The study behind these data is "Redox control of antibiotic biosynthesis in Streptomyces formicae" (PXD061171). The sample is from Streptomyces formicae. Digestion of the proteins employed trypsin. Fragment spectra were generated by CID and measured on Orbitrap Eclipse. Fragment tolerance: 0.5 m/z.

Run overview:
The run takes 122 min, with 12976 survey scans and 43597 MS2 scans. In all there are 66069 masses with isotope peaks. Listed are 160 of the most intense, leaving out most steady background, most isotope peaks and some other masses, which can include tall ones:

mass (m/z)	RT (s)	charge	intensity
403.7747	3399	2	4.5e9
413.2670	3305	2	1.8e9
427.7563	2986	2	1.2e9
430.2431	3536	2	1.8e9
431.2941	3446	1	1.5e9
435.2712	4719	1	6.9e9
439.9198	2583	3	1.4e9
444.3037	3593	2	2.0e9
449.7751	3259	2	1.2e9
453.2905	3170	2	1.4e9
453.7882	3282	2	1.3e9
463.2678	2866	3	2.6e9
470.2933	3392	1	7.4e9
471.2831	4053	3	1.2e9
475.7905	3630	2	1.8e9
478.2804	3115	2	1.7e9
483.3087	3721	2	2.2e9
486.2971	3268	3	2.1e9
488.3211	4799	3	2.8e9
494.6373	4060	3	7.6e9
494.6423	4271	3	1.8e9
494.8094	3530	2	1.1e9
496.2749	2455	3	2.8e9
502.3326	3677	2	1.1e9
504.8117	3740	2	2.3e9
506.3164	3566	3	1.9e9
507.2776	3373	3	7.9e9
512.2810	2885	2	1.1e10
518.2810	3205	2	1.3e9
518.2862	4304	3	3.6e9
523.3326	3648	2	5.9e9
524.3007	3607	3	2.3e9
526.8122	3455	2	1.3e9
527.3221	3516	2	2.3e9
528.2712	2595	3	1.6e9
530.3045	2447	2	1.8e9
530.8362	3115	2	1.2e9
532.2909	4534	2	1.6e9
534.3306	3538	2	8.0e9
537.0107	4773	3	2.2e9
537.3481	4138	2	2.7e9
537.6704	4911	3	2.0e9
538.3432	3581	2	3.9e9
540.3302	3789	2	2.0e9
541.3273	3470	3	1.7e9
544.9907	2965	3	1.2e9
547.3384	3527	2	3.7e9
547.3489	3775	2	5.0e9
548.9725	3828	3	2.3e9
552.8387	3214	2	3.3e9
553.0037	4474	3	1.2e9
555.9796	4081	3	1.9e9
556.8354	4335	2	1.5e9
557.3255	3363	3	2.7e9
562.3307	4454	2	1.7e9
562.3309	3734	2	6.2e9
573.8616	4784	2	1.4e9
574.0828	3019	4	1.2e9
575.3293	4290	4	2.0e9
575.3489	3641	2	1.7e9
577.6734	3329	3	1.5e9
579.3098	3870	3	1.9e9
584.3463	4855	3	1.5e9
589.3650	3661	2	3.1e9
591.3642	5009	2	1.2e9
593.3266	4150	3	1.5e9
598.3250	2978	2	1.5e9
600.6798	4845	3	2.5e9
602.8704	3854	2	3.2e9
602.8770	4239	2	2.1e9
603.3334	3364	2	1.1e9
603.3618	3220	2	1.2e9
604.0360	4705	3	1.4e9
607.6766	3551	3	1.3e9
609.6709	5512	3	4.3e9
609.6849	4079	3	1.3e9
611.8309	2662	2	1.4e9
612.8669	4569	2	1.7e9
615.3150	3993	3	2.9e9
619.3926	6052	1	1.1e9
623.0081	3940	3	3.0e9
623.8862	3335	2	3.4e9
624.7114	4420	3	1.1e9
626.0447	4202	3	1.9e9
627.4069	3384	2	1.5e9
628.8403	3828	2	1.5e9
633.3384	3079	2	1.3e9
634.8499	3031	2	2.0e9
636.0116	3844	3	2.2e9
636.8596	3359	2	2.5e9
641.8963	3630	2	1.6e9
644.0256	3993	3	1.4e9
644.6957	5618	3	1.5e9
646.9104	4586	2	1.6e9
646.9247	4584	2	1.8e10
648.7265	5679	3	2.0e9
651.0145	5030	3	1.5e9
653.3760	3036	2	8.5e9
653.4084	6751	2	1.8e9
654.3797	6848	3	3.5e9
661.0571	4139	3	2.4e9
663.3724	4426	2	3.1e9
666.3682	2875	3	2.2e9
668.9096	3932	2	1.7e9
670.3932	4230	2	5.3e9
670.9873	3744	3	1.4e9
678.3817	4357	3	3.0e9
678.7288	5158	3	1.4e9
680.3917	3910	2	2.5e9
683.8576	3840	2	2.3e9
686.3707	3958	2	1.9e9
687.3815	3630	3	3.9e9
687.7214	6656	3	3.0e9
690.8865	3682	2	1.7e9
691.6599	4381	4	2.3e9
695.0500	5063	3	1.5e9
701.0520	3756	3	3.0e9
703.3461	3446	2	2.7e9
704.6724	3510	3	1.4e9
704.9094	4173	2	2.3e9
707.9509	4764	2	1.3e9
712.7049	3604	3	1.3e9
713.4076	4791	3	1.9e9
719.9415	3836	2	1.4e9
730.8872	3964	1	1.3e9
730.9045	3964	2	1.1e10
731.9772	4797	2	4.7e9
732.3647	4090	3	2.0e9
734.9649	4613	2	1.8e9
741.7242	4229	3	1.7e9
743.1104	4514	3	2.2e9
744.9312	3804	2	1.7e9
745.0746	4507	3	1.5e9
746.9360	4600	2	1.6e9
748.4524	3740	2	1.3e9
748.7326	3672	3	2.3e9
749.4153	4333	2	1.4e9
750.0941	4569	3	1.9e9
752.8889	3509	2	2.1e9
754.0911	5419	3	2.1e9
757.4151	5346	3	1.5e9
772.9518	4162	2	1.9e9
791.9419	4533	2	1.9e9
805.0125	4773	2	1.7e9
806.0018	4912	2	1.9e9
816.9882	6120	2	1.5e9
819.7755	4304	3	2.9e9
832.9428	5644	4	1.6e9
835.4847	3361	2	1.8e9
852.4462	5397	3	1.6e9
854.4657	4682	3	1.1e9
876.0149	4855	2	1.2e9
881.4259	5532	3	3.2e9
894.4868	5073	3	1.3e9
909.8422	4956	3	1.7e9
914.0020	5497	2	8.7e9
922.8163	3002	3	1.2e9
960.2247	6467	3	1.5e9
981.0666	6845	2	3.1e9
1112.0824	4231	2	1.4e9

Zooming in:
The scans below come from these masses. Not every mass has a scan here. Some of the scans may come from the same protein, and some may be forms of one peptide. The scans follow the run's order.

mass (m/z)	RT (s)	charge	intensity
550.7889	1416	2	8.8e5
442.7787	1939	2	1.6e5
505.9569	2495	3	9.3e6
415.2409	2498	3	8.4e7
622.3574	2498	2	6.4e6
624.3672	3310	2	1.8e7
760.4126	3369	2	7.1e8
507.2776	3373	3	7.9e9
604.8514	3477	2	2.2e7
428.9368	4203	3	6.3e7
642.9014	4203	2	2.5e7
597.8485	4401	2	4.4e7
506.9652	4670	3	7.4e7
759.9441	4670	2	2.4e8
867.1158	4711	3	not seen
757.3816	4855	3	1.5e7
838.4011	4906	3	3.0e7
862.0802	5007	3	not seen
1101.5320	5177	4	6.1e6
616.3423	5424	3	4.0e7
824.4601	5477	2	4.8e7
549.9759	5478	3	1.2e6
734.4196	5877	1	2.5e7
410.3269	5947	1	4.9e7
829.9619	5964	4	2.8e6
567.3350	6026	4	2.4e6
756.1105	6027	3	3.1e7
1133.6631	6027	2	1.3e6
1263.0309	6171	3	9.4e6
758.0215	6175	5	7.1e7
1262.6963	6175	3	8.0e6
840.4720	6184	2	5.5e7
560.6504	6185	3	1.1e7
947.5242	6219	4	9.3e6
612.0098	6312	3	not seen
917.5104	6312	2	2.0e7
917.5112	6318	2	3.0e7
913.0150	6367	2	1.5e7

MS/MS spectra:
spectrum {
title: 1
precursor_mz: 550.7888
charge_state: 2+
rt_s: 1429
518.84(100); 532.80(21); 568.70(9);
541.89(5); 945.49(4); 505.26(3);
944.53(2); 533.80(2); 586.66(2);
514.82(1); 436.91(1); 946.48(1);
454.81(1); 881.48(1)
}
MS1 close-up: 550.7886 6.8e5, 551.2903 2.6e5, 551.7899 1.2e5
Annotation: b(2)-H2O = 505.26, p-H2O++ = 541.89
Candidate sequences:
1. (tmtpro)-AM(ox)TQSSR - low

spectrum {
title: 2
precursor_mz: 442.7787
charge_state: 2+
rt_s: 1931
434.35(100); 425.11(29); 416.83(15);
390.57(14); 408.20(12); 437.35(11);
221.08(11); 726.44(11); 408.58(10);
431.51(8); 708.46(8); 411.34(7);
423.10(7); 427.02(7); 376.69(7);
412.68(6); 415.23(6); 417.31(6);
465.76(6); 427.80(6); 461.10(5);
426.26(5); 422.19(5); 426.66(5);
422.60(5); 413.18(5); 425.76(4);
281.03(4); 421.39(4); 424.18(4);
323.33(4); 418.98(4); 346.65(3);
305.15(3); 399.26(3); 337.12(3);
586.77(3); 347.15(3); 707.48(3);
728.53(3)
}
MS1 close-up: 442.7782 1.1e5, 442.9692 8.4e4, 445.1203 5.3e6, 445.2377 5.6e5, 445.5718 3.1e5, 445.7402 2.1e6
Annotation: none
Candidate sequences: no peptide assigned

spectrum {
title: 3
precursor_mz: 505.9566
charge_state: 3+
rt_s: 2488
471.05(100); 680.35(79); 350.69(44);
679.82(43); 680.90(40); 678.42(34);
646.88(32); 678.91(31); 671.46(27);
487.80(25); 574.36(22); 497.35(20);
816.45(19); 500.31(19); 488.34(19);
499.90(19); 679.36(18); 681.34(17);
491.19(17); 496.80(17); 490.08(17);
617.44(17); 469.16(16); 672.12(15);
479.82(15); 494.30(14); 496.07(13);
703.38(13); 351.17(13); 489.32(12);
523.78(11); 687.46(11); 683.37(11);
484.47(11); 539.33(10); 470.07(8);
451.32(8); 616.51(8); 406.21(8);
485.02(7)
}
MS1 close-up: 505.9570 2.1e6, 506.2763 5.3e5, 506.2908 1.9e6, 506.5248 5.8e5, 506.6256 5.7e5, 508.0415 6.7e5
Annotation: y(6)++ = 350.69, b(1) = 406.21, b(3) = 574.36, b(4) = 687.46, b(5) = 816.45, b(10)++ = 671.46, y(4)-NH3 = 539.33
Candidate sequences:
1. (tmtpro)-TPALEGSPQRR - high

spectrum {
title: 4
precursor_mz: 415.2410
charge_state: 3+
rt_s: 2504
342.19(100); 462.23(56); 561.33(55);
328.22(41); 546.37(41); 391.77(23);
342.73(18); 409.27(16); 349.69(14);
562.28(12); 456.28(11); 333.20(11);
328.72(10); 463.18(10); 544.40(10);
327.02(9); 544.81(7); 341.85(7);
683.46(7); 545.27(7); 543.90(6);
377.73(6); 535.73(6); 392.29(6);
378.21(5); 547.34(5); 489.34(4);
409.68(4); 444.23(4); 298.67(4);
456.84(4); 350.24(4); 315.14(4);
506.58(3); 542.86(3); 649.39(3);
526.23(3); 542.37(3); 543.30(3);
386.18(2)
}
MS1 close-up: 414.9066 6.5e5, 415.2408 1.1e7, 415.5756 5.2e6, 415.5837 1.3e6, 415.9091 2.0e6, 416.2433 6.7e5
Annotation: y(3) = 333.20, y(4) = 462.23, y(5) = 561.33, y(6)++ = 349.69, y(7)++ = 378.21, b(2) = 489.34, b(3) = 546.37, b(4) = 683.46, b(4)++ = 342.19, b(5)++ = 391.77, b(6)++ = 456.28, y(3)-H2O = 315.14, p-H2O+++ = 409.27, y(4) M+1 = 463.18, b(3) M+1 = 547.34, y(5) M+1 = 562.28
Candidate sequences:
1. (tmtpro)-LAGHVETGR - high

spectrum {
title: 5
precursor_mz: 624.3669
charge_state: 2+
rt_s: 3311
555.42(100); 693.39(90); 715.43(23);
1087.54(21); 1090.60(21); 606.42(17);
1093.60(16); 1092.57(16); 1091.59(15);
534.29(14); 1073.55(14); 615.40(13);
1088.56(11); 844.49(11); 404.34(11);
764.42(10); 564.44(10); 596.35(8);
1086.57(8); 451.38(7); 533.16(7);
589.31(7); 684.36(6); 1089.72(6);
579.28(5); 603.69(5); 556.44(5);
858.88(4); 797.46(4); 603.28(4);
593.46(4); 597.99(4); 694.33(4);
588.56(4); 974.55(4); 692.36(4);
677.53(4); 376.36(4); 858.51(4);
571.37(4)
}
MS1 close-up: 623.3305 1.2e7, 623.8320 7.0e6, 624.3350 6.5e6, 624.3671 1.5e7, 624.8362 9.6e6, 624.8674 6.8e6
Annotation: y(5) = 555.42, y(8) = 844.49, b(1) = 404.34, b(4) = 693.39, b(5) = 764.42, b(7) = 974.55, b(8) = 1073.55, a(1) = 376.36, p-H2O++ = 615.40, y(5) M+1 = 556.44, b(4) M+1 = 694.33
Candidate sequences:
1. (tmtpro)-VSSDAPLVR - high

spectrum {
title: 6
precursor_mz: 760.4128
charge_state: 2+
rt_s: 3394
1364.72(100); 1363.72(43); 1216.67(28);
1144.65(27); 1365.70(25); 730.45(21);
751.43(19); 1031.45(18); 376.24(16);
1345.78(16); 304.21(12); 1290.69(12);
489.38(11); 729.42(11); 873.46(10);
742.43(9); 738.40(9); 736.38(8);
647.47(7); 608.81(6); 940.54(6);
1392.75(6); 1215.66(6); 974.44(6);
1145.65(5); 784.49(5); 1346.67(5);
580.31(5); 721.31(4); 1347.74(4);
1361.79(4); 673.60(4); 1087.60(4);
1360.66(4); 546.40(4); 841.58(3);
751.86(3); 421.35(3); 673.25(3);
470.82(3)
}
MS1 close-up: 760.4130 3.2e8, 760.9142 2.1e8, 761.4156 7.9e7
Annotation: y(2) = 304.21, y(4) = 580.31, y(6) = 736.38, y(7) = 873.46, y(8) = 974.44, y(9) = 1031.45, y(10) = 1144.65, b(1) = 376.24, b(2) = 489.38, b(3) = 546.40, b(4) = 647.47, b(5) = 784.49, b(6) = 841.58, b(6)++ = 421.35, b(7) = 940.54, b(7)++ = 470.82, b(8) = 1087.60, b(9) = 1216.67, b(10) = 1345.78, p-H2O++ = 751.43, y(10) M+1 = 1145.65, b(10) M+1 = 1346.67
Candidate sequences:
1. (tmtpro)-ALGTHGVFEER - high

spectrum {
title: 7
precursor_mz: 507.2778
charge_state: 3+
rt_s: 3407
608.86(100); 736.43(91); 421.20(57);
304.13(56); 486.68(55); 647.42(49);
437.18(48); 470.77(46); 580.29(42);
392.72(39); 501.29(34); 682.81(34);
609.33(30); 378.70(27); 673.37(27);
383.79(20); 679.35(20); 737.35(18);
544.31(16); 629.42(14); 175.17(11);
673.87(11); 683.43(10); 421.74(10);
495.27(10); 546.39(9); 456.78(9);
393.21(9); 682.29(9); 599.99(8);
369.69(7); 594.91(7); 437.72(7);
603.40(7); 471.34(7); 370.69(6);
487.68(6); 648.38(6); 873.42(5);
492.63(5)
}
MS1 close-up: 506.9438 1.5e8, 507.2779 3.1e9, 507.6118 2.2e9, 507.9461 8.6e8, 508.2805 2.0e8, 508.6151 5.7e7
The same neutral mass as scan 6, at another charge and at about the same time. The peaks in common include scan 6's b(3), b(4), b(6)++, b(7)++, y(2), y(4), y(6) and y(7).
Annotation: y(1) = 175.17, y(2) = 304.13, y(4) = 580.29, y(5) = 679.35, y(6) = 736.43, y(7) = 873.42, y(7)++ = 437.18, b(3) = 546.39, b(4) = 647.42, b(5)++ = 392.72, b(6)++ = 421.20, b(7)++ = 470.77, b(8)++ = 544.31, b(9)++ = 608.86, b(10)++ = 673.37, b(4)-H2O = 629.42, b(5)-H2O++ = 383.79, b(9)-H2O++ = 599.99, p-H2O+++ = 501.29, b(4) M+1 = 648.38, y(6) M+1 = 737.35
Candidate sequences:
1. (tmtpro)-ALGTHGVFEER - high

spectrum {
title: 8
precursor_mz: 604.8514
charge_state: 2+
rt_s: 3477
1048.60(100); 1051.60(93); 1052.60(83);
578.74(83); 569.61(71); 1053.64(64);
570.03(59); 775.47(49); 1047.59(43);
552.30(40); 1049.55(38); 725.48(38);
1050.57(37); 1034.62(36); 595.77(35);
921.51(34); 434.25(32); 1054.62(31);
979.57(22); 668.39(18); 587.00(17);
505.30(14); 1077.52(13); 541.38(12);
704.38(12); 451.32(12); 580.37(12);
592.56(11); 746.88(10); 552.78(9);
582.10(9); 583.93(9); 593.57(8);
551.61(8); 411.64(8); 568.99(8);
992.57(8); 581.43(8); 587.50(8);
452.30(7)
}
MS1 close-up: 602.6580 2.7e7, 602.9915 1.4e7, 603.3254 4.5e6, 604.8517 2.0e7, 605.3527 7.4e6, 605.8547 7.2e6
Annotation: y(5) = 541.38, y(6) = 704.38, y(7) = 775.47, b(1) = 434.25, b(2) = 505.30, b(3) = 668.39, b(4) = 725.48, b(6) = 921.51, b(7) = 1034.62, p-H2O++ = 595.77
Candidate sequences:
1. (tmtpro)-EAYGPVLR - high

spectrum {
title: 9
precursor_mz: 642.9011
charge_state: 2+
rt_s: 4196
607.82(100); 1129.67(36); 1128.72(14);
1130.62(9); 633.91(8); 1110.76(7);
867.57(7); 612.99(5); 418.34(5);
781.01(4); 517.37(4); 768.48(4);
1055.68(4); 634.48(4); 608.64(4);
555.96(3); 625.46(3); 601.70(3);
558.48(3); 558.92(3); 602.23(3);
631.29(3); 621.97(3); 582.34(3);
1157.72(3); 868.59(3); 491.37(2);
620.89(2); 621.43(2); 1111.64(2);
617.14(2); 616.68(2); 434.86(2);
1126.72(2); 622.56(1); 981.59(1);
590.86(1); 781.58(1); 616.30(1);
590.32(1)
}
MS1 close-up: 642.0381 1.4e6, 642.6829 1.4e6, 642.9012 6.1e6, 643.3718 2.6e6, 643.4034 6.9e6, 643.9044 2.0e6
Annotation: y(5) = 631.29, y(6) = 768.48, y(7) = 867.57, b(1) = 418.34, b(2) = 517.37, b(5) = 868.59, b(6)++ = 491.37, b(7) = 1110.76, p-H2O++ = 633.91, b(7) M+1 = 1111.64
Candidate sequences:
1. (tmtpro)-LVHTLLER - high

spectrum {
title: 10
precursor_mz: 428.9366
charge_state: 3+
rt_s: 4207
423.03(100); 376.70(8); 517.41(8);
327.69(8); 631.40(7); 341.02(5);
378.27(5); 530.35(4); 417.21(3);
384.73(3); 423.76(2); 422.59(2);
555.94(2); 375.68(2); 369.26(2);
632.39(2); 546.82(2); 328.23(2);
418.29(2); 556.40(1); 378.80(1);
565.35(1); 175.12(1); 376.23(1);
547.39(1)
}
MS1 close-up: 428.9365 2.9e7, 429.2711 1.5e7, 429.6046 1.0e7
Annotation: y(3) = 417.21, y(4) = 530.35, y(5) = 631.40, y(6)++ = 384.73, b(2) = 517.41, b(3)++ = 327.69, b(4)++ = 378.27, b(7)++ = 555.94, y(6)-H2O++ = 375.68, p-H2O+++ = 423.03, y(5) M+1 = 632.39
Candidate sequences:
1. (tmtpro)-LVHTLLER - high

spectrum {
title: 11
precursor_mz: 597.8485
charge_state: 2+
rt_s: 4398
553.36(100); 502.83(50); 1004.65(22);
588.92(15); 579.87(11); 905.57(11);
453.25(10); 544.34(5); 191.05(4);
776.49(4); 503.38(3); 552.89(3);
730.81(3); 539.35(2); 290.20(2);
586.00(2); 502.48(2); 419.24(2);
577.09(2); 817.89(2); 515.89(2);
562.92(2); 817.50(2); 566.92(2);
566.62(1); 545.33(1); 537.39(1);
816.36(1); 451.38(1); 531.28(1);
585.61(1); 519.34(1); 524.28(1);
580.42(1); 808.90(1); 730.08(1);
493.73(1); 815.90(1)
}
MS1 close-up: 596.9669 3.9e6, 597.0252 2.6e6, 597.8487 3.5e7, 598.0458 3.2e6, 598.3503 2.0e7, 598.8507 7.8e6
Annotation: y(2) = 191.05, y(3) = 290.20, b(5) = 776.49, b(6) = 905.57, b(7) = 1004.65, p-H2O++ = 588.92
Candidate sequences:
1. (tmtpro)-LTSGIEVTA - high

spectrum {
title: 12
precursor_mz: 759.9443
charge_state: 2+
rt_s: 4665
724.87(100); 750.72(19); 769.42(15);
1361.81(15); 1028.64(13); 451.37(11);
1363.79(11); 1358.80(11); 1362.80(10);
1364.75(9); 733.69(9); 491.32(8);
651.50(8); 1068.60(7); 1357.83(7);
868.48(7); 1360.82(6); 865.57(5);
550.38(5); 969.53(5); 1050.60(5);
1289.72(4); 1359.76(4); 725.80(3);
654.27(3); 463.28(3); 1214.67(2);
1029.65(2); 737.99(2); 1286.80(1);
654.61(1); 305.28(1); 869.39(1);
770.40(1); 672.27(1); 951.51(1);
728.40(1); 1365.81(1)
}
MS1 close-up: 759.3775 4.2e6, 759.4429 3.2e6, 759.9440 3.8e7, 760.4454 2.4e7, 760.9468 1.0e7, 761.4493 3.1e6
Annotation: y(1) = 451.37, y(2) = 550.38, y(3) = 651.50, y(5) = 865.57, y(6) = 1028.64, b(1) = 491.32, b(2) = 654.27, b(3) = 769.42, b(4) = 868.48, b(5) = 969.53, b(6) = 1068.60, b(5)-H2O = 951.51, b(6)-H2O = 1050.60, a(1) = 463.28, b(3) M+1 = 770.40, b(4) M+1 = 869.39, y(6) M+1 = 1029.65
Candidate sequences:
1. (tmtpro)-WYDVTVK(tmtpro) - high

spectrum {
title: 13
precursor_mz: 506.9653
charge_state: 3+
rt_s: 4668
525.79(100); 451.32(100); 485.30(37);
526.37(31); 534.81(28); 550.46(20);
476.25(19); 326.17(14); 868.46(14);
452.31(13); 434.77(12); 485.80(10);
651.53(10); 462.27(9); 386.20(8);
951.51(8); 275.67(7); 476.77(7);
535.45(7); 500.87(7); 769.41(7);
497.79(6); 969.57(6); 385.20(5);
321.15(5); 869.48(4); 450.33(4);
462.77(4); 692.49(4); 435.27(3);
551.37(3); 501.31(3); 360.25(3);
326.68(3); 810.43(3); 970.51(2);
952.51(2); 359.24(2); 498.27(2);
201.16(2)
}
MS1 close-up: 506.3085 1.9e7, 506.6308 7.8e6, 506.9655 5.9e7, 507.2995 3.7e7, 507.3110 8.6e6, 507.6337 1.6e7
Same neutral mass as scan 12, in a different charge state and at about the same time. Shared peaks include that scan's b(3), b(4), b(5), y(1), y(2) and y(3).
Annotation: y(1) = 451.32, y(2) = 550.46, y(3) = 651.53, y(3)++ = 326.17, b(3) = 769.41, b(4) = 868.46, b(4)++ = 434.77, b(5) = 969.57, b(5)++ = 485.30, b(6)++ = 534.81, b(5)-H2O = 951.51, b(5)-H2O++ = 476.25, b(6)-H2O++ = 525.79, y(1) M+1 = 452.31, y(2) M+1 = 551.37, b(4) M+1 = 869.48, b(5)-H2O M+1 = 952.51, b(5) M+1 = 970.51
Candidate sequences:
1. (tmtpro)-WYDVTVK(tmtpro) - high

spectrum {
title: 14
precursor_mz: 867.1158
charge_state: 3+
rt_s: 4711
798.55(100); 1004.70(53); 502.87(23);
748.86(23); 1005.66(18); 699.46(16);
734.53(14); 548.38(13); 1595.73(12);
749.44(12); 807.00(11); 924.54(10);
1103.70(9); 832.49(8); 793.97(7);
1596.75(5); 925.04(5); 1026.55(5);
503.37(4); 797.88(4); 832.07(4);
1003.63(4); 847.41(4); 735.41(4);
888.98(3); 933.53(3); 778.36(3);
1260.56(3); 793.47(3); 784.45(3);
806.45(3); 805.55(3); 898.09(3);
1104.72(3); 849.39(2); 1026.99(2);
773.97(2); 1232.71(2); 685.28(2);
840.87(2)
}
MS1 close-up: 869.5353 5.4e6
Annotation: y(2) = 548.38, y(6) = 1004.70, y(6)++ = 502.87, y(7) = 1103.70, b(4) = 778.36, b(8) = 1260.56, b(9)++ = 699.46, b(10)++ = 748.86, b(11) = 1595.73, b(11)++ = 798.55, y(4)-NH3 = 793.47, y(6) M+1 = 1005.66, y(7) M+1 = 1104.72, b(11) M+1 = 1596.75
Candidate sequences:
1. (tmtpro)-DENDGYFDHVVPPYVPK(tmtpro) - fairly high

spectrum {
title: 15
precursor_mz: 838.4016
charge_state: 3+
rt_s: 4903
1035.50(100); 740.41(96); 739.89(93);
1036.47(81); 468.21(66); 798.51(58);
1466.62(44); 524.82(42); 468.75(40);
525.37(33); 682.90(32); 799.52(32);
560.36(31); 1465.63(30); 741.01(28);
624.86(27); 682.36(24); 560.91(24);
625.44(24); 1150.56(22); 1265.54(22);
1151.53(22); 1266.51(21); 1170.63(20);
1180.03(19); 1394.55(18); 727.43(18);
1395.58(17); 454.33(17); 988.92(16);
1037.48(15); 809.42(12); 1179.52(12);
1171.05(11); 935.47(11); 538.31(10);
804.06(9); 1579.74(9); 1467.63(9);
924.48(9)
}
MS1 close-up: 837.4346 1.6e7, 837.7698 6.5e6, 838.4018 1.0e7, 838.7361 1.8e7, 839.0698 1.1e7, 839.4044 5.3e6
Annotation: y(4) = 538.31, y(7) = 809.42, y(9) = 1035.50, y(10) = 1150.56, y(11) = 1265.54, y(12) = 1394.55, y(13) = 1465.63, b(3) = 727.43, b(4) = 798.51, b(5) = 935.47, b(5)++ = 468.21, b(6)++ = 524.82, b(7)++ = 560.36, b(9)++ = 682.36, b(10)++ = 739.89, b(15)++ = 988.92, b(8)++ or y(11)-NH3++ = 624.86, b(4) M+1 = 799.52, y(9) M+1 = 1036.47, y(11) M+1 = 1266.51, y(12) M+1 = 1395.58
Candidate sequences:
1. (tmtpro)-QFFAHLAEDDPEAAETFDR - high

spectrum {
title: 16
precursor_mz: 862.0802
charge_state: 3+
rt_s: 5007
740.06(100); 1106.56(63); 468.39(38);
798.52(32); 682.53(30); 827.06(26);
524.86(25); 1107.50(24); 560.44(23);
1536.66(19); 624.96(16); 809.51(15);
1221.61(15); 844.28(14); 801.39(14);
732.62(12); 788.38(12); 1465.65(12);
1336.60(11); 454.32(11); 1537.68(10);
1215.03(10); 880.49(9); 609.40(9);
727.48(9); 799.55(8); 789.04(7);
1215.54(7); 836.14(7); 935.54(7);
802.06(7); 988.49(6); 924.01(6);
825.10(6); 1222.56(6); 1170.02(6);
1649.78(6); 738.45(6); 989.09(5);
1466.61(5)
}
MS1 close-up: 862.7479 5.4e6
Relative to scan 15, the neutral mass is about 71.04 Da heavier. Recurring here: that scan's b(4), b(5), b(5)++, b(6)++, b(7)++, b(9)++, b(10)++ and b(15)++. Shifted by that mass: scan 15's y(4) to 609.40 (y(5) here), y(7) to 880.49 (y(8) here), y(9) to 1106.56 (y(10) here), y(10) to 1221.61 (y(11) here), y(11) to 1336.60 (y(12) here).
Annotation: y(5) = 609.40, y(6) = 738.45, y(7) = 809.51, y(8) = 880.49, y(10) = 1106.56, y(11) = 1221.61, y(12) = 1336.60, y(13) = 1465.65, y(14) = 1536.66, y(15) = 1649.78, b(3) = 727.48, b(4) = 798.52, b(5) = 935.54, b(5)++ = 468.39, b(6)++ = 524.86, b(7)++ = 560.44, b(8)++ = 624.96, b(9)++ = 682.53, b(10)++ = 740.06, b(11)++ = 788.38, b(14)++ = 924.01, b(15)++ = 988.49, b(18)++ = 1170.02, b(12)-H2O++ or b(12)-NH3++ = 844.28, b(4) M+1 = 799.55, y(10) M+1 = 1107.50, y(11) M+1 = 1222.56, y(13) M+1 = 1466.61, y(14) M+1 = 1537.68
Candidate sequences:
1. (tmtpro)-QFFAHLAEDDPEAAETFDRA - high

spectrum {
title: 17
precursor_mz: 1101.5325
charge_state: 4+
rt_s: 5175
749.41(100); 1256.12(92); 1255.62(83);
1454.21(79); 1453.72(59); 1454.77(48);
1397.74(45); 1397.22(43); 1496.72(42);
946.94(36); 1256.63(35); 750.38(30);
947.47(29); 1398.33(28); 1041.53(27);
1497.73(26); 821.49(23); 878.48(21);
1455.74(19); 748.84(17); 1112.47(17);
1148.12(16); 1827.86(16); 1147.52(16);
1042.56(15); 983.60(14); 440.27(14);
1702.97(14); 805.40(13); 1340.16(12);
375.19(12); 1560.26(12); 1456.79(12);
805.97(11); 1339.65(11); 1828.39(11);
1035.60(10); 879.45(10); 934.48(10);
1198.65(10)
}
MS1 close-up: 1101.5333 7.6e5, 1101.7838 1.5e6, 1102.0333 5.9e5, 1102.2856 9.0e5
Annotation: y(3) = 440.27, y(6) = 749.41, y(6)++ = 375.19, y(7) = 878.48, y(8) = 1041.53, y(13) = 1496.72, y(13)++ = 748.84, y(14)++ = 805.40, y(17)++ = 946.94, b(5) = 821.49, b(7) = 1035.60, b(16)++ = 1147.52, b(18)++ = 1256.12, b(20)++ = 1340.16, b(21)++ = 1397.22, b(22)++ = 1454.21, b(24)++ = 1560.26, b(29)++ = 1827.86, b(6) or y(23)+++ = 934.48, y(9) or y(20)++ = 1112.47, y(6) M+1 = 750.38, y(7) M+1 = 879.45, y(8) M+1 = 1042.56, y(13) M+1 = 1497.73
Candidate sequences:
1. (tmtpro)-AIC(cam)GDLTSAFDFSGK(tmtpro)DTDPADLPDTAAYEPPDHQR picked at isotope +1 - fairly high

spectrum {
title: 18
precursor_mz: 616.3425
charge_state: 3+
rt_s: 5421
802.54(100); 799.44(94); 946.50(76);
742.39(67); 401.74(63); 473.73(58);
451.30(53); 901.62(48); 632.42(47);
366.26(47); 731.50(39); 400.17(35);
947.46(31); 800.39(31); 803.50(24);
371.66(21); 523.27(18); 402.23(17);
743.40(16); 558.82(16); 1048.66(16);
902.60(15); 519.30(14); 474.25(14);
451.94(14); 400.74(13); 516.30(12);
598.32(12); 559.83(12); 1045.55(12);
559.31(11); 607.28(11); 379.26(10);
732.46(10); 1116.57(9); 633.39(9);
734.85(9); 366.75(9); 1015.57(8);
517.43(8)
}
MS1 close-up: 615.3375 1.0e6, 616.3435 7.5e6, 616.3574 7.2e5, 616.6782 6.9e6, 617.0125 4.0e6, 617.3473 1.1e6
Annotation: y(3) = 379.26, y(4) = 516.30, y(6) = 742.39, y(6)++ = 371.66, y(7) = 799.44, y(7)++ = 400.17, y(8) = 946.50, y(8)++ = 473.73, y(9) = 1045.55, y(9)++ = 523.27, y(10) = 1116.57, y(10)++ = 558.82, b(2) = 519.30, b(3) = 632.42, b(4) = 731.50, b(5) = 802.54, b(6) = 901.62, b(7) = 1048.66, b(11)++ = 734.85, b(3) M+1 = 633.39, b(4) M+1 = 732.46, y(6) M+1 = 743.40, y(7) M+1 = 800.39, b(5) M+1 = 803.50, b(6) M+1 = 902.60, y(8) M+1 = 947.46
Candidate sequences:
1. (tmtpro)-VDLVAVFGPEHGFR - high

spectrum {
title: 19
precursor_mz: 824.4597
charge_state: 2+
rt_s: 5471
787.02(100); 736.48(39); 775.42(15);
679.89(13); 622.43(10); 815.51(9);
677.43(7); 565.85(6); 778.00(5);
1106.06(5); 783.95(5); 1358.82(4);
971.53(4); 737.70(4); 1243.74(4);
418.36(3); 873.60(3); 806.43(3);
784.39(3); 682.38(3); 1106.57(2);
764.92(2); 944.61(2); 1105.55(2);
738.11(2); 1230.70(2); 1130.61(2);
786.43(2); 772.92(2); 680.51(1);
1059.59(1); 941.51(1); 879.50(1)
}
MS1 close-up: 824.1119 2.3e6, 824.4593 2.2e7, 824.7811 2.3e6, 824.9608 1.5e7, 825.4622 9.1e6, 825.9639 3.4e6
Annotation: y(8) = 775.42, y(10) = 971.53, y(13) = 1230.70, b(1) = 418.36, b(4) = 677.43, b(6) = 873.60, b(7) = 944.61, b(8) = 1059.59, b(9) = 1130.61, b(10) = 1243.74, b(11) = 1358.82, p-H2O++ = 815.51
Candidate sequences:
1. (tmtpro)-ITSAPVADALDLTG - high

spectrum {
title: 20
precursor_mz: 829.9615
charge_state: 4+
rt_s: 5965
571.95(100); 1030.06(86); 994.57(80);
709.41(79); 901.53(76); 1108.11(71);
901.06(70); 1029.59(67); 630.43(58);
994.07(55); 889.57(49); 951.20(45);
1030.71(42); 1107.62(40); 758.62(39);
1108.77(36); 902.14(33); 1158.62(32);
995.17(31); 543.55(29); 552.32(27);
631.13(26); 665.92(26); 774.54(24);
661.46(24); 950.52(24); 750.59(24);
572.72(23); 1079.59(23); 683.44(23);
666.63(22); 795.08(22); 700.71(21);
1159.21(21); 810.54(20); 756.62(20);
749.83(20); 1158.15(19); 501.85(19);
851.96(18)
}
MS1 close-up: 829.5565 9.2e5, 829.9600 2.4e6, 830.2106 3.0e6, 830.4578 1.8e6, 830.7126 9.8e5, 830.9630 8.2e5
Annotation: y(16)++ = 851.96, y(17)++ = 901.06, y(18)++ = 950.52, y(19)++ = 994.07, y(20)++ = 1029.59, y(21)++ = 1079.59, y(22)++ = 1107.62, y(23)++ = 1158.62, y(24)+++ = 810.54, b(4) = 661.46, b(5) = 774.54, b(6) = 889.57, b(5)-H2O = 756.62
Candidate sequences:
1. (tmtpro)-VADALDLTGVASVVDIGGGQGHLVHTLLER - fairly high

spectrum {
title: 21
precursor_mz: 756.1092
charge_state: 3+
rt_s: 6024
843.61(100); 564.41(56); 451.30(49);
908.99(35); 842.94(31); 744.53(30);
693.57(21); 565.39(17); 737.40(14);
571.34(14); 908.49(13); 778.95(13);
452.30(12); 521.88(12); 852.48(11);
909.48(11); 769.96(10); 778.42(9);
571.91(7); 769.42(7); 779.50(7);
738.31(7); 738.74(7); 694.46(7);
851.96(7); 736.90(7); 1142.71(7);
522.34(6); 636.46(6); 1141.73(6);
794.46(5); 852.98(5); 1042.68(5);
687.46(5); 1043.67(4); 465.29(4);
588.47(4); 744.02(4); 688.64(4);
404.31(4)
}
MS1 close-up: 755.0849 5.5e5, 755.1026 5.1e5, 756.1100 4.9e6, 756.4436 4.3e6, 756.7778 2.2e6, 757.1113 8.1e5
Annotation: y(1) = 451.30, y(2) = 564.41, y(4) = 794.46, b(1) = 404.31, b(3) = 588.47, b(4) = 687.46, b(7) = 1042.68, b(7)++ = 521.88, b(8) = 1141.73, b(8)++ = 571.34, b(11)++ = 737.40, b(13)++ = 851.96, b(14)++ = 908.99, b(12)-H2O++ = 778.42, b(13)-H2O++ = 842.94, y(3) or b(10)++ = 693.57, y(1) M+1 = 452.30, y(2) M+1 = 565.39
Candidate sequences:
1. (tmtpro)-VALVQNLVEDSTELK(tmtpro) - high

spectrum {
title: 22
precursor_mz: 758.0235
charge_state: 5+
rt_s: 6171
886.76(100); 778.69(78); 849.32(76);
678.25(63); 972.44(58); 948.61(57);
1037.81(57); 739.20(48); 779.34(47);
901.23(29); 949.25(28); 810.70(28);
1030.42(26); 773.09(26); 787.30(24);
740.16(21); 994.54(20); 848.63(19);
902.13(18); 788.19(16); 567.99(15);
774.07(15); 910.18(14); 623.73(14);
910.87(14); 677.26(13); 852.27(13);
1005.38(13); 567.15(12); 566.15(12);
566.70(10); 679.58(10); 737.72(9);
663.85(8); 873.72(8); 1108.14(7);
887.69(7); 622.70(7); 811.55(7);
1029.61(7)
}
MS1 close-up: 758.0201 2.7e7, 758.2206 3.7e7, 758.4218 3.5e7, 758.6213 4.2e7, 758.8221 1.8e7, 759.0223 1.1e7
Relative to scan 20, the neutral mass is about 469.26 Da heavier. Shared peaks include scan 20's y(17)++, y(19)++ and y(20)++.
Annotation: y(17)++ = 901.23, y(19)++ = 994.54, y(20)++ = 1029.61, y(25)+++ = 848.63, y(28)+++ = 948.61, b(4) = 677.26, b(6) = 873.72
Candidate sequences:
1. (tmtpro)-ITSAPVADALDLTGVASVVDIGGGQGHLVHTLLER - fairly high

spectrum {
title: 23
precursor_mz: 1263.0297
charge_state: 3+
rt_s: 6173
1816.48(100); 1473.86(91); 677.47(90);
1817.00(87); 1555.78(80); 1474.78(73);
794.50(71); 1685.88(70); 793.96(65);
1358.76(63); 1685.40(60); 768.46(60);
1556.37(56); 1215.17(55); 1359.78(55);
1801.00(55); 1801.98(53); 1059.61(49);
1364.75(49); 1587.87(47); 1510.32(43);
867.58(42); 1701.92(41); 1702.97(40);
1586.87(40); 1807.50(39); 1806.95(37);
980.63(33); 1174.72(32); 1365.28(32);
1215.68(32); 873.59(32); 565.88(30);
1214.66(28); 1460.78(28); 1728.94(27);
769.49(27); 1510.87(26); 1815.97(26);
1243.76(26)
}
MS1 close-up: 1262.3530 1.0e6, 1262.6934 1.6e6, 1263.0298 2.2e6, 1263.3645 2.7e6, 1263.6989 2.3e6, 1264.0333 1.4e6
Annotation: y(6) = 768.46, y(7) = 867.58, y(8) = 980.63, y(10) = 1174.72, y(12) = 1359.78, y(14) = 1473.86, y(15) = 1586.87, y(15)++ = 793.96, y(16) = 1701.92, y(17) = 1801.00, y(24)++ = 1215.17, y(31)++ = 1555.78, b(4) = 677.47, b(6) = 873.59, b(8) = 1059.61, b(9)++ = 565.88, b(10) = 1243.76, b(11) = 1358.76, b(15) = 1728.94, b(28)++ = 1460.78, b(29)++ = 1510.32, b(32)++ = 1685.88, b(34)++ = 1806.95, y(6) M+1 = 769.49, y(14) M+1 = 1474.78, y(15) M+1 = 1587.87, y(16) M+1 = 1702.97, y(17) M+1 = 1801.98
Candidate sequences:
1. (tmtpro)-ITSAPVADALDLTGVASVVDIGGGQGHLVHTLLER picked at isotope +1 - low
2. (tmtpro)-ITSAPVADALDLTGVASVVDIGGGQ(deam)GHLVHTLLER - very low
The 1 Da shift has two readings: isotope or deamidation.

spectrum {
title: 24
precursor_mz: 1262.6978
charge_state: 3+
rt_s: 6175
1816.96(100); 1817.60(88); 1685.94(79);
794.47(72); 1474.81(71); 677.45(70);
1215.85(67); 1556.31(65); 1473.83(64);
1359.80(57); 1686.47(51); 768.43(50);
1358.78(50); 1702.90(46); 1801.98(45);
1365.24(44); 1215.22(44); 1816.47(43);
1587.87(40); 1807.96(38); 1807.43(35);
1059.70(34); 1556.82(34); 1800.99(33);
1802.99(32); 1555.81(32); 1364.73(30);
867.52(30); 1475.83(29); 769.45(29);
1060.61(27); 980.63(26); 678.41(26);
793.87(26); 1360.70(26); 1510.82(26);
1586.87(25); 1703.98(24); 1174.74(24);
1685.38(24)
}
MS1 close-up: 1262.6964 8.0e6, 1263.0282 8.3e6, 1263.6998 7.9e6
Against scan 19, this peptide measures about 2138.17 Da heavier. The peaks in common include scan 19's b(4), b(8) and b(11).
Annotation: y(6) = 768.43, y(7) = 867.52, y(8) = 980.63, y(10) = 1174.74, y(12) = 1359.80, y(14) = 1473.83, y(15) = 1586.87, y(15)++ = 793.87, y(17) = 1800.99, y(27)++ = 1364.73, y(31)++ = 1555.81, b(4) = 677.45, b(8) = 1059.70, b(11) = 1358.78, b(32)++ or y(34)++ = 1685.38, b(4) M+1 = 678.41, y(6) M+1 = 769.45, b(8) M+1 = 1060.61, y(12) M+1 = 1360.70, y(14) M+1 = 1474.81, y(17) M+1 = 1801.98
Candidate sequences:
1. (tmtpro)-ITSAPVADALDLTGVASVVDIGGGQGHLVHTLLER - fairly high

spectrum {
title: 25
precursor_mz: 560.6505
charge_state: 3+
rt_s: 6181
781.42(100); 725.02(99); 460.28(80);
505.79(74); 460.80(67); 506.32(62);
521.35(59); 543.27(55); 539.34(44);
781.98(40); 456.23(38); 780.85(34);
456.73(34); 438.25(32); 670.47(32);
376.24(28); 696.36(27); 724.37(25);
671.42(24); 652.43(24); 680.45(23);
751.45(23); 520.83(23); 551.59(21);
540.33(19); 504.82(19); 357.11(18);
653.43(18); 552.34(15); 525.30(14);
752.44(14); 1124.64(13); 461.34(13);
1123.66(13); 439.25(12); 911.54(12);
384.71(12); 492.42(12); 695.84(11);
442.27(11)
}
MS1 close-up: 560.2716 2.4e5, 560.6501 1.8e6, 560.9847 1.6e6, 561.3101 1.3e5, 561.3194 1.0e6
Annotation: y(5) = 460.28, y(7) = 670.47, b(3) = 680.45, b(4) = 751.45, b(5) = 911.54, b(6)++ = 505.79, b(7) = 1123.66, b(10)++ = 696.36, b(11)++ = 724.37, b(12)++ = 781.42, y(5)-H2O = 442.27, b(4)++ or y(8)-H2O++ = 376.24, a(3) or y(7)-H2O = 652.43, b(4) M+1 = 752.44
Candidate sequences:
1. (tmtpro)-FVEAC(cam)VLPGLGLT - high

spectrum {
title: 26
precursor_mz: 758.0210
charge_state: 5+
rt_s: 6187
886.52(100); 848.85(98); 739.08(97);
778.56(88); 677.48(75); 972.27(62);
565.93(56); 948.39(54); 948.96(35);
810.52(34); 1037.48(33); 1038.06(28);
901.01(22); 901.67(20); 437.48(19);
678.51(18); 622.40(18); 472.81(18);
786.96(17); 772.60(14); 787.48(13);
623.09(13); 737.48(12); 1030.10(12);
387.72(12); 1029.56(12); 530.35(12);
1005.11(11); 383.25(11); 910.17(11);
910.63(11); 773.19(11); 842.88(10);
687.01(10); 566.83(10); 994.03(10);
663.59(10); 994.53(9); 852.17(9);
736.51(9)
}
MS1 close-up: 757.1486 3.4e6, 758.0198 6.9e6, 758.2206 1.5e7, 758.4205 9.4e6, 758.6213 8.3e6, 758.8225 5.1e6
Same precursor as scan 22 and at about the same time. The peaks in common include that scan's b(4), y(17)++, y(19)++, y(20)++, y(25)+++ and y(28)+++.
Annotation: y(4) = 530.35, y(14)++ = 737.48, y(17)++ = 901.01, y(19)++ = 994.53, y(20)++ = 1029.56, y(20)+++ = 687.01, y(22)+++ = 739.08, y(23)+++ = 772.60, y(24)+++ = 810.52, y(25)+++ = 848.85, y(26)+++ = 886.52, y(27)+++ = 910.17, y(28)+++ = 948.39, y(29)+++ = 972.27, y(30)+++ = 1005.11, y(31)+++ = 1037.48, b(4) = 677.48, b(4) M+1 = 678.51
Candidate sequences:
1. (tmtpro)-ITSAPVADALDLTGVASVVDIGGGQGHLVHTLLER - fairly high

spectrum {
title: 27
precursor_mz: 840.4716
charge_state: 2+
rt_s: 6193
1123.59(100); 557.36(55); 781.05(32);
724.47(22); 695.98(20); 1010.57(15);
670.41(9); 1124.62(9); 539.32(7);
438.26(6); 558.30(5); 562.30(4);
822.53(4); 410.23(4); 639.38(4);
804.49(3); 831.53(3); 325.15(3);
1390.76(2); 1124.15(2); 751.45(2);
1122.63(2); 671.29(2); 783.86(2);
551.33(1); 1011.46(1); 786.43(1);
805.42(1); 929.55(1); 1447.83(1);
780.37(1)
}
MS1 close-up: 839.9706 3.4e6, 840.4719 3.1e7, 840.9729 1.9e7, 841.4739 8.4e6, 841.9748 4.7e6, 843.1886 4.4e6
Annotation: y(6) = 557.36, y(7) = 670.41, y(9) = 929.55, b(2) = 551.33, b(6) = 1010.57, b(7) = 1123.59, b(10) = 1390.76, b(11) = 1447.83, y(6)-H2O = 539.32, p-H2O++ = 831.53, y(6) M+1 = 558.30, y(7) M+1 = 671.29, b(6) M+1 = 1011.46
Candidate sequences:
1. (tmtpro)-FVEAC(cam)VLPGLGLT - high

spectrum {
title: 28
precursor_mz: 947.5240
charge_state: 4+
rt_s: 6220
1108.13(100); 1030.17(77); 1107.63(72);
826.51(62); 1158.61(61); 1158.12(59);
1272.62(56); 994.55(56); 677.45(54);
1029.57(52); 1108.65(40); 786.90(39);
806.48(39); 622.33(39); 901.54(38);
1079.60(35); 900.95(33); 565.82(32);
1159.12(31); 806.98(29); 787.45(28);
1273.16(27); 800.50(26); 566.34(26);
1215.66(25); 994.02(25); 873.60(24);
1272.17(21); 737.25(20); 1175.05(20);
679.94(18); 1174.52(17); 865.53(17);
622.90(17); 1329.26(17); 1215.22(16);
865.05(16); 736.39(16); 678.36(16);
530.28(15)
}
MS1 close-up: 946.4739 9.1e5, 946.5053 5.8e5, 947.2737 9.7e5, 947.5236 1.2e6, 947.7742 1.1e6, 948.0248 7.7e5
Annotation: y(4) = 530.28, y(10) = 1174.52, y(17)++ = 900.95, y(20)++ = 1029.57, y(22)++ = 1107.63, y(23)++ = 1158.61, y(25)++ = 1272.62, b(4) = 677.45, b(6) = 873.60, b(12)++ = 736.39, b(15)++ = 865.05, a(10) = 1215.66, y(19)++ or b(18)++ = 994.02, b(4) M+1 = 678.36
Candidate sequences:
1. (tmtpro)-ITSAPVADALDLTGVASVVDIGGGQGHLVHTLLER picked at isotope +1 - fairly high

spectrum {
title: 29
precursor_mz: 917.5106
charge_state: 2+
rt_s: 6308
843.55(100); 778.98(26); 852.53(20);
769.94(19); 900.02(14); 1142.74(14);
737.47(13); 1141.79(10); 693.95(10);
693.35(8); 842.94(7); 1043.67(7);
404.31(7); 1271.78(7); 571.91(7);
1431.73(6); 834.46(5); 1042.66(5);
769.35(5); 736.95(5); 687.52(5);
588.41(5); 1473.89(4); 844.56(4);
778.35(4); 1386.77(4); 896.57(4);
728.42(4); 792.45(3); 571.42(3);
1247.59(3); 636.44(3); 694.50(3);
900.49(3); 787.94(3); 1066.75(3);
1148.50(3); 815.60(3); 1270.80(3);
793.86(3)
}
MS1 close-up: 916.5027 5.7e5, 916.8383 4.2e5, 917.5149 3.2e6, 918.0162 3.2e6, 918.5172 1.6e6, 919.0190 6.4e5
Relative to scan 21, this peptide measures about 432.30 Da lighter. Shared peaks include that scan's b(1), b(3), b(4), b(7) and b(8).
Annotation: y(6) = 693.35, y(7) = 792.45, b(1) = 404.31, b(3) = 588.41, b(4) = 687.52, b(5) = 815.60, b(7) = 1042.66, b(8) = 1141.79, b(9) = 1270.80
Candidate sequences:
1. (tmtpro)-VALVQNLVEDSTEL - fairly high

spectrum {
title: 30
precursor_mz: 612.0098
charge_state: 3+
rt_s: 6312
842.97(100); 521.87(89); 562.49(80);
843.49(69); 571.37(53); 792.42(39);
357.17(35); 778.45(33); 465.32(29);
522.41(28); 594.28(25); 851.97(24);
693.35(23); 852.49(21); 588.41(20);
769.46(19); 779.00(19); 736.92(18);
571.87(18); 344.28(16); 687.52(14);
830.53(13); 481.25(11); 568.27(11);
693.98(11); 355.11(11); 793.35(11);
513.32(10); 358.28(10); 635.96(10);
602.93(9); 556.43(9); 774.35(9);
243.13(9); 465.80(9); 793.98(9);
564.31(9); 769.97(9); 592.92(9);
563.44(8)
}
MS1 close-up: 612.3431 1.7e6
The same neutral mass as scan 29, in a different charge state and at about the same time. Shared peaks include that scan's b(3), b(4), y(6) and y(7).
Annotation: y(5) = 564.31, y(6) = 693.35, y(7) = 792.42, b(3) = 588.41, b(4) = 687.52, b(7)++ = 521.87, b(8)++ = 571.37, b(9)++ = 635.96, b(11)++ = 736.92, b(13)++ = 851.97, y(2)-H2O = 243.13, b(8)-H2O++ = 562.49, b(12)-H2O++ = 778.45, b(13)-H2O++ = 842.97, y(3)-H2O or b(4)++ = 344.28, y(7) M+1 = 793.35
Candidate sequences:
1. (tmtpro)-VALVQNLVEDSTEL - fairly high

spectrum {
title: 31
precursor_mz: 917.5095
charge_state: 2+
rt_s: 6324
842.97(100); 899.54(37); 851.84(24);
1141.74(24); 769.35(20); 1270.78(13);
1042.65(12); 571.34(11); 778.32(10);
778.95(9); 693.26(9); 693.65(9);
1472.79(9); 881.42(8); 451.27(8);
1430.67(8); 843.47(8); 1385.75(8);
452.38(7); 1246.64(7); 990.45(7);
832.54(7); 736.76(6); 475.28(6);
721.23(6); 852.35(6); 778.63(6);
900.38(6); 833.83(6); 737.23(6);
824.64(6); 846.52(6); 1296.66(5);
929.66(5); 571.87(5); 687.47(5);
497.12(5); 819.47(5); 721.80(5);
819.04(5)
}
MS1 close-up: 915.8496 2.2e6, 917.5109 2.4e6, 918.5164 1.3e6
Same precursor as scan 29 and at about the same time. The peaks in common include that scan's b(4), b(7), b(8), b(9) and y(6).
Annotation: y(6) = 693.26, y(11) = 1246.64, y(13) = 1430.67, b(2) = 475.28, b(4) = 687.47, b(6) = 929.66, b(7) = 1042.65, b(8) = 1141.74, b(9) = 1270.78, b(10) = 1385.75, b(11) = 1472.79, b(3)-NH3 = 571.34
Candidate sequences:
1. (tmtpro)-VALVQNLVEDSTEL - high

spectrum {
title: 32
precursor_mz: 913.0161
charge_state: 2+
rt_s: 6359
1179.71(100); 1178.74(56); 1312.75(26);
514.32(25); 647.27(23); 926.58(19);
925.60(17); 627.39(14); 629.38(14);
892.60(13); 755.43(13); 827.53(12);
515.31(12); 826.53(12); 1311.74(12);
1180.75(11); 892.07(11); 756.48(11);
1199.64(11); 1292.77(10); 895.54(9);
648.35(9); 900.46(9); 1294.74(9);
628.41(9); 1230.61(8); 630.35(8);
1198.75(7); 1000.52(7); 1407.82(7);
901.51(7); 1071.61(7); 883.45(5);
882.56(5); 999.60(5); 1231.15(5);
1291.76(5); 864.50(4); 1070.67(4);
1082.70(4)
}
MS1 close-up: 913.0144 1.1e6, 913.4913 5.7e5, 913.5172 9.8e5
Annotation: y(4) = 514.32, y(5) = 627.39, y(7) = 755.43, y(8) = 826.53, y(9) = 925.60, y(12) = 1178.74, y(13) = 1291.76, b(6) = 647.27, b(9) = 900.46, b(10) = 999.60, b(11) = 1070.67, b(13) = 1198.75, b(14) = 1311.74, b(6)-H2O = 629.38, b(9)-H2O = 882.56, b(9)-NH3 = 883.45, b(6) M+1 = 648.35, b(9) M+1 = 901.51
Candidate sequences:
1. GTLFDLPGVVAGALPELR - fairly high

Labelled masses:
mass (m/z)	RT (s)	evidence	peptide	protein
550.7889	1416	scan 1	(tmtpro)-AM(ox)TQSSR (uncertain)	O-methyltransferase (A0A291QIR9), if the peptide is right
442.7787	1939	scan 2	unknown	-
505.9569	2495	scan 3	(tmtpro)-TPALEGSPQRR	rpsL
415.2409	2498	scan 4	(tmtpro)-LAGHVETGR	phospholipase C (A0A291QKM9)
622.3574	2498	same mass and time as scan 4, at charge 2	(tmtpro)-LAGHVETGR	phospholipase C (A0A291QKM9)
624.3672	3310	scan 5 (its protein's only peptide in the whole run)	(tmtpro)-VSSDAPLVR	recF (rests on one peptide)
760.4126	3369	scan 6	(tmtpro)-ALGTHGVFEER	O-methyltransferase (A0A291QIR9)
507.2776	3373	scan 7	(tmtpro)-ALGTHGVFEER	O-methyltransferase (A0A291QIR9)
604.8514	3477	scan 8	(tmtpro)-EAYGPVLR	YzbB (A0A291Q4C3)
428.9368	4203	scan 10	(tmtpro)-LVHTLLER	O-methyltransferase (A0A291QIR9)
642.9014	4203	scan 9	(tmtpro)-LVHTLLER	O-methyltransferase (A0A291QIR9)
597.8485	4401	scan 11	(tmtpro)-LTSGIEVTA	rpsL
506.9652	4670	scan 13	(tmtpro)-WYDVTVK(tmtpro)	phospholipase C (A0A291QKM9)
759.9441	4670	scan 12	(tmtpro)-WYDVTVK(tmtpro)	phospholipase C (A0A291QKM9)
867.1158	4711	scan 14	(tmtpro)-DENDGYFDHVVPPYVPK(tmtpro)	phospholipase C (A0A291QKM9)
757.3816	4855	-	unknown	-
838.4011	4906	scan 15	(tmtpro)-QFFAHLAEDDPEAAETFDR	O-methyltransferase (A0A291QIR9)
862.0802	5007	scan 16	(tmtpro)-QFFAHLAEDDPEAAETFDRA	O-methyltransferase (A0A291QIR9)
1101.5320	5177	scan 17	(tmtpro)-AIC(cam)GDLTSAFDFSGK(tmtpro)DTDPADLPDTAAYEPPDHQR picked at isotope +1	phospholipase C (A0A291QKM9)
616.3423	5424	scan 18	(tmtpro)-VDLVAVFGPEHGFR	YzbB (A0A291Q4C3)
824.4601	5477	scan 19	(tmtpro)-ITSAPVADALDLTG	O-methyltransferase (A0A291QIR9)
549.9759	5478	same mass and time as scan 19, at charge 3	(tmtpro)-ITSAPVADALDLTG	O-methyltransferase (A0A291QIR9)
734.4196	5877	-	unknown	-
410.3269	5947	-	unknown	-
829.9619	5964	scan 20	(tmtpro)-VADALDLTGVASVVDIGGGQGHLVHTLLER	O-methyltransferase (A0A291QIR9)
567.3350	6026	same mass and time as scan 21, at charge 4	(tmtpro)-VALVQNLVEDSTELK(tmtpro)	O-methyltransferase (A0A291QIR9)
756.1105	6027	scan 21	(tmtpro)-VALVQNLVEDSTELK(tmtpro)	O-methyltransferase (A0A291QIR9)
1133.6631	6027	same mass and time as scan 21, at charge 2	(tmtpro)-VALVQNLVEDSTELK(tmtpro)	O-methyltransferase (A0A291QIR9)
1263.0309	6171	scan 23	(tmtpro)-ITSAPVADALDLTGVASVVDIGGGQGHLVHTLLER picked at isotope +1 (only a guess)	O-methyltransferase (A0A291QIR9), if the peptide is right
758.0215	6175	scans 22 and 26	(tmtpro)-ITSAPVADALDLTGVASVVDIGGGQGHLVHTLLER	O-methyltransferase (A0A291QIR9)
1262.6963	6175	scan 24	(tmtpro)-ITSAPVADALDLTGVASVVDIGGGQGHLVHTLLER	O-methyltransferase (A0A291QIR9)
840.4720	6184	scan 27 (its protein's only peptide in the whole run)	(tmtpro)-FVEAC(cam)VLPGLGLT	Transcriptional regulator, TetR family (A0A291QJP5) (rests on one peptide)
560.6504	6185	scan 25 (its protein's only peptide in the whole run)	(tmtpro)-FVEAC(cam)VLPGLGLT	Transcriptional regulator, TetR family (A0A291QJP5) (rests on one peptide)
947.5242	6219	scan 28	(tmtpro)-ITSAPVADALDLTGVASVVDIGGGQGHLVHTLLER picked at isotope +1	O-methyltransferase (A0A291QIR9)
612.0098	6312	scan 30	(tmtpro)-VALVQNLVEDSTEL	O-methyltransferase (A0A291QIR9)
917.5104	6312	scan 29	(tmtpro)-VALVQNLVEDSTEL	O-methyltransferase (A0A291QIR9)
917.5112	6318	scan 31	(tmtpro)-VALVQNLVEDSTEL	O-methyltransferase (A0A291QIR9)
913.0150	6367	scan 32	GTLFDLPGVVAGALPELR	O-methyltransferase (A0A291QIR9)

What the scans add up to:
- Scans 3 and 11: 2 peptides of Small ribosomal subunit protein uS12 (rpsL, A0A291QE12). These scans cover residues 21-31 and 57-65 of its 123 residues.
- Scans 4, 12, 13, 14 and 17: 4 peptides of phospholipase C (KY5_7016, A0A291QKM9). These scans cover residues 345-361, 439-473, 649-655 and 666-674 of its 685 residues.
- Scans 6, 7, 9, 10, 15, 16, 19, 20, 21, 22, 24, 26, 28, 29, 30, 31 and 32: 10 peptides of O-methyltransferase (KY5_6672c, A0A291QIR9). These scans cover residues 68-78, 137-156, 163-197, 203-220 and 276-290 of its 342 residues. Scans 1 and 23 may belong here too.
- Scans 8 and 18: 2 peptides of YzbB (KY5_1553, A0A291Q4C3). These scans cover residues 83-96 and 185-192 of its 416 residues.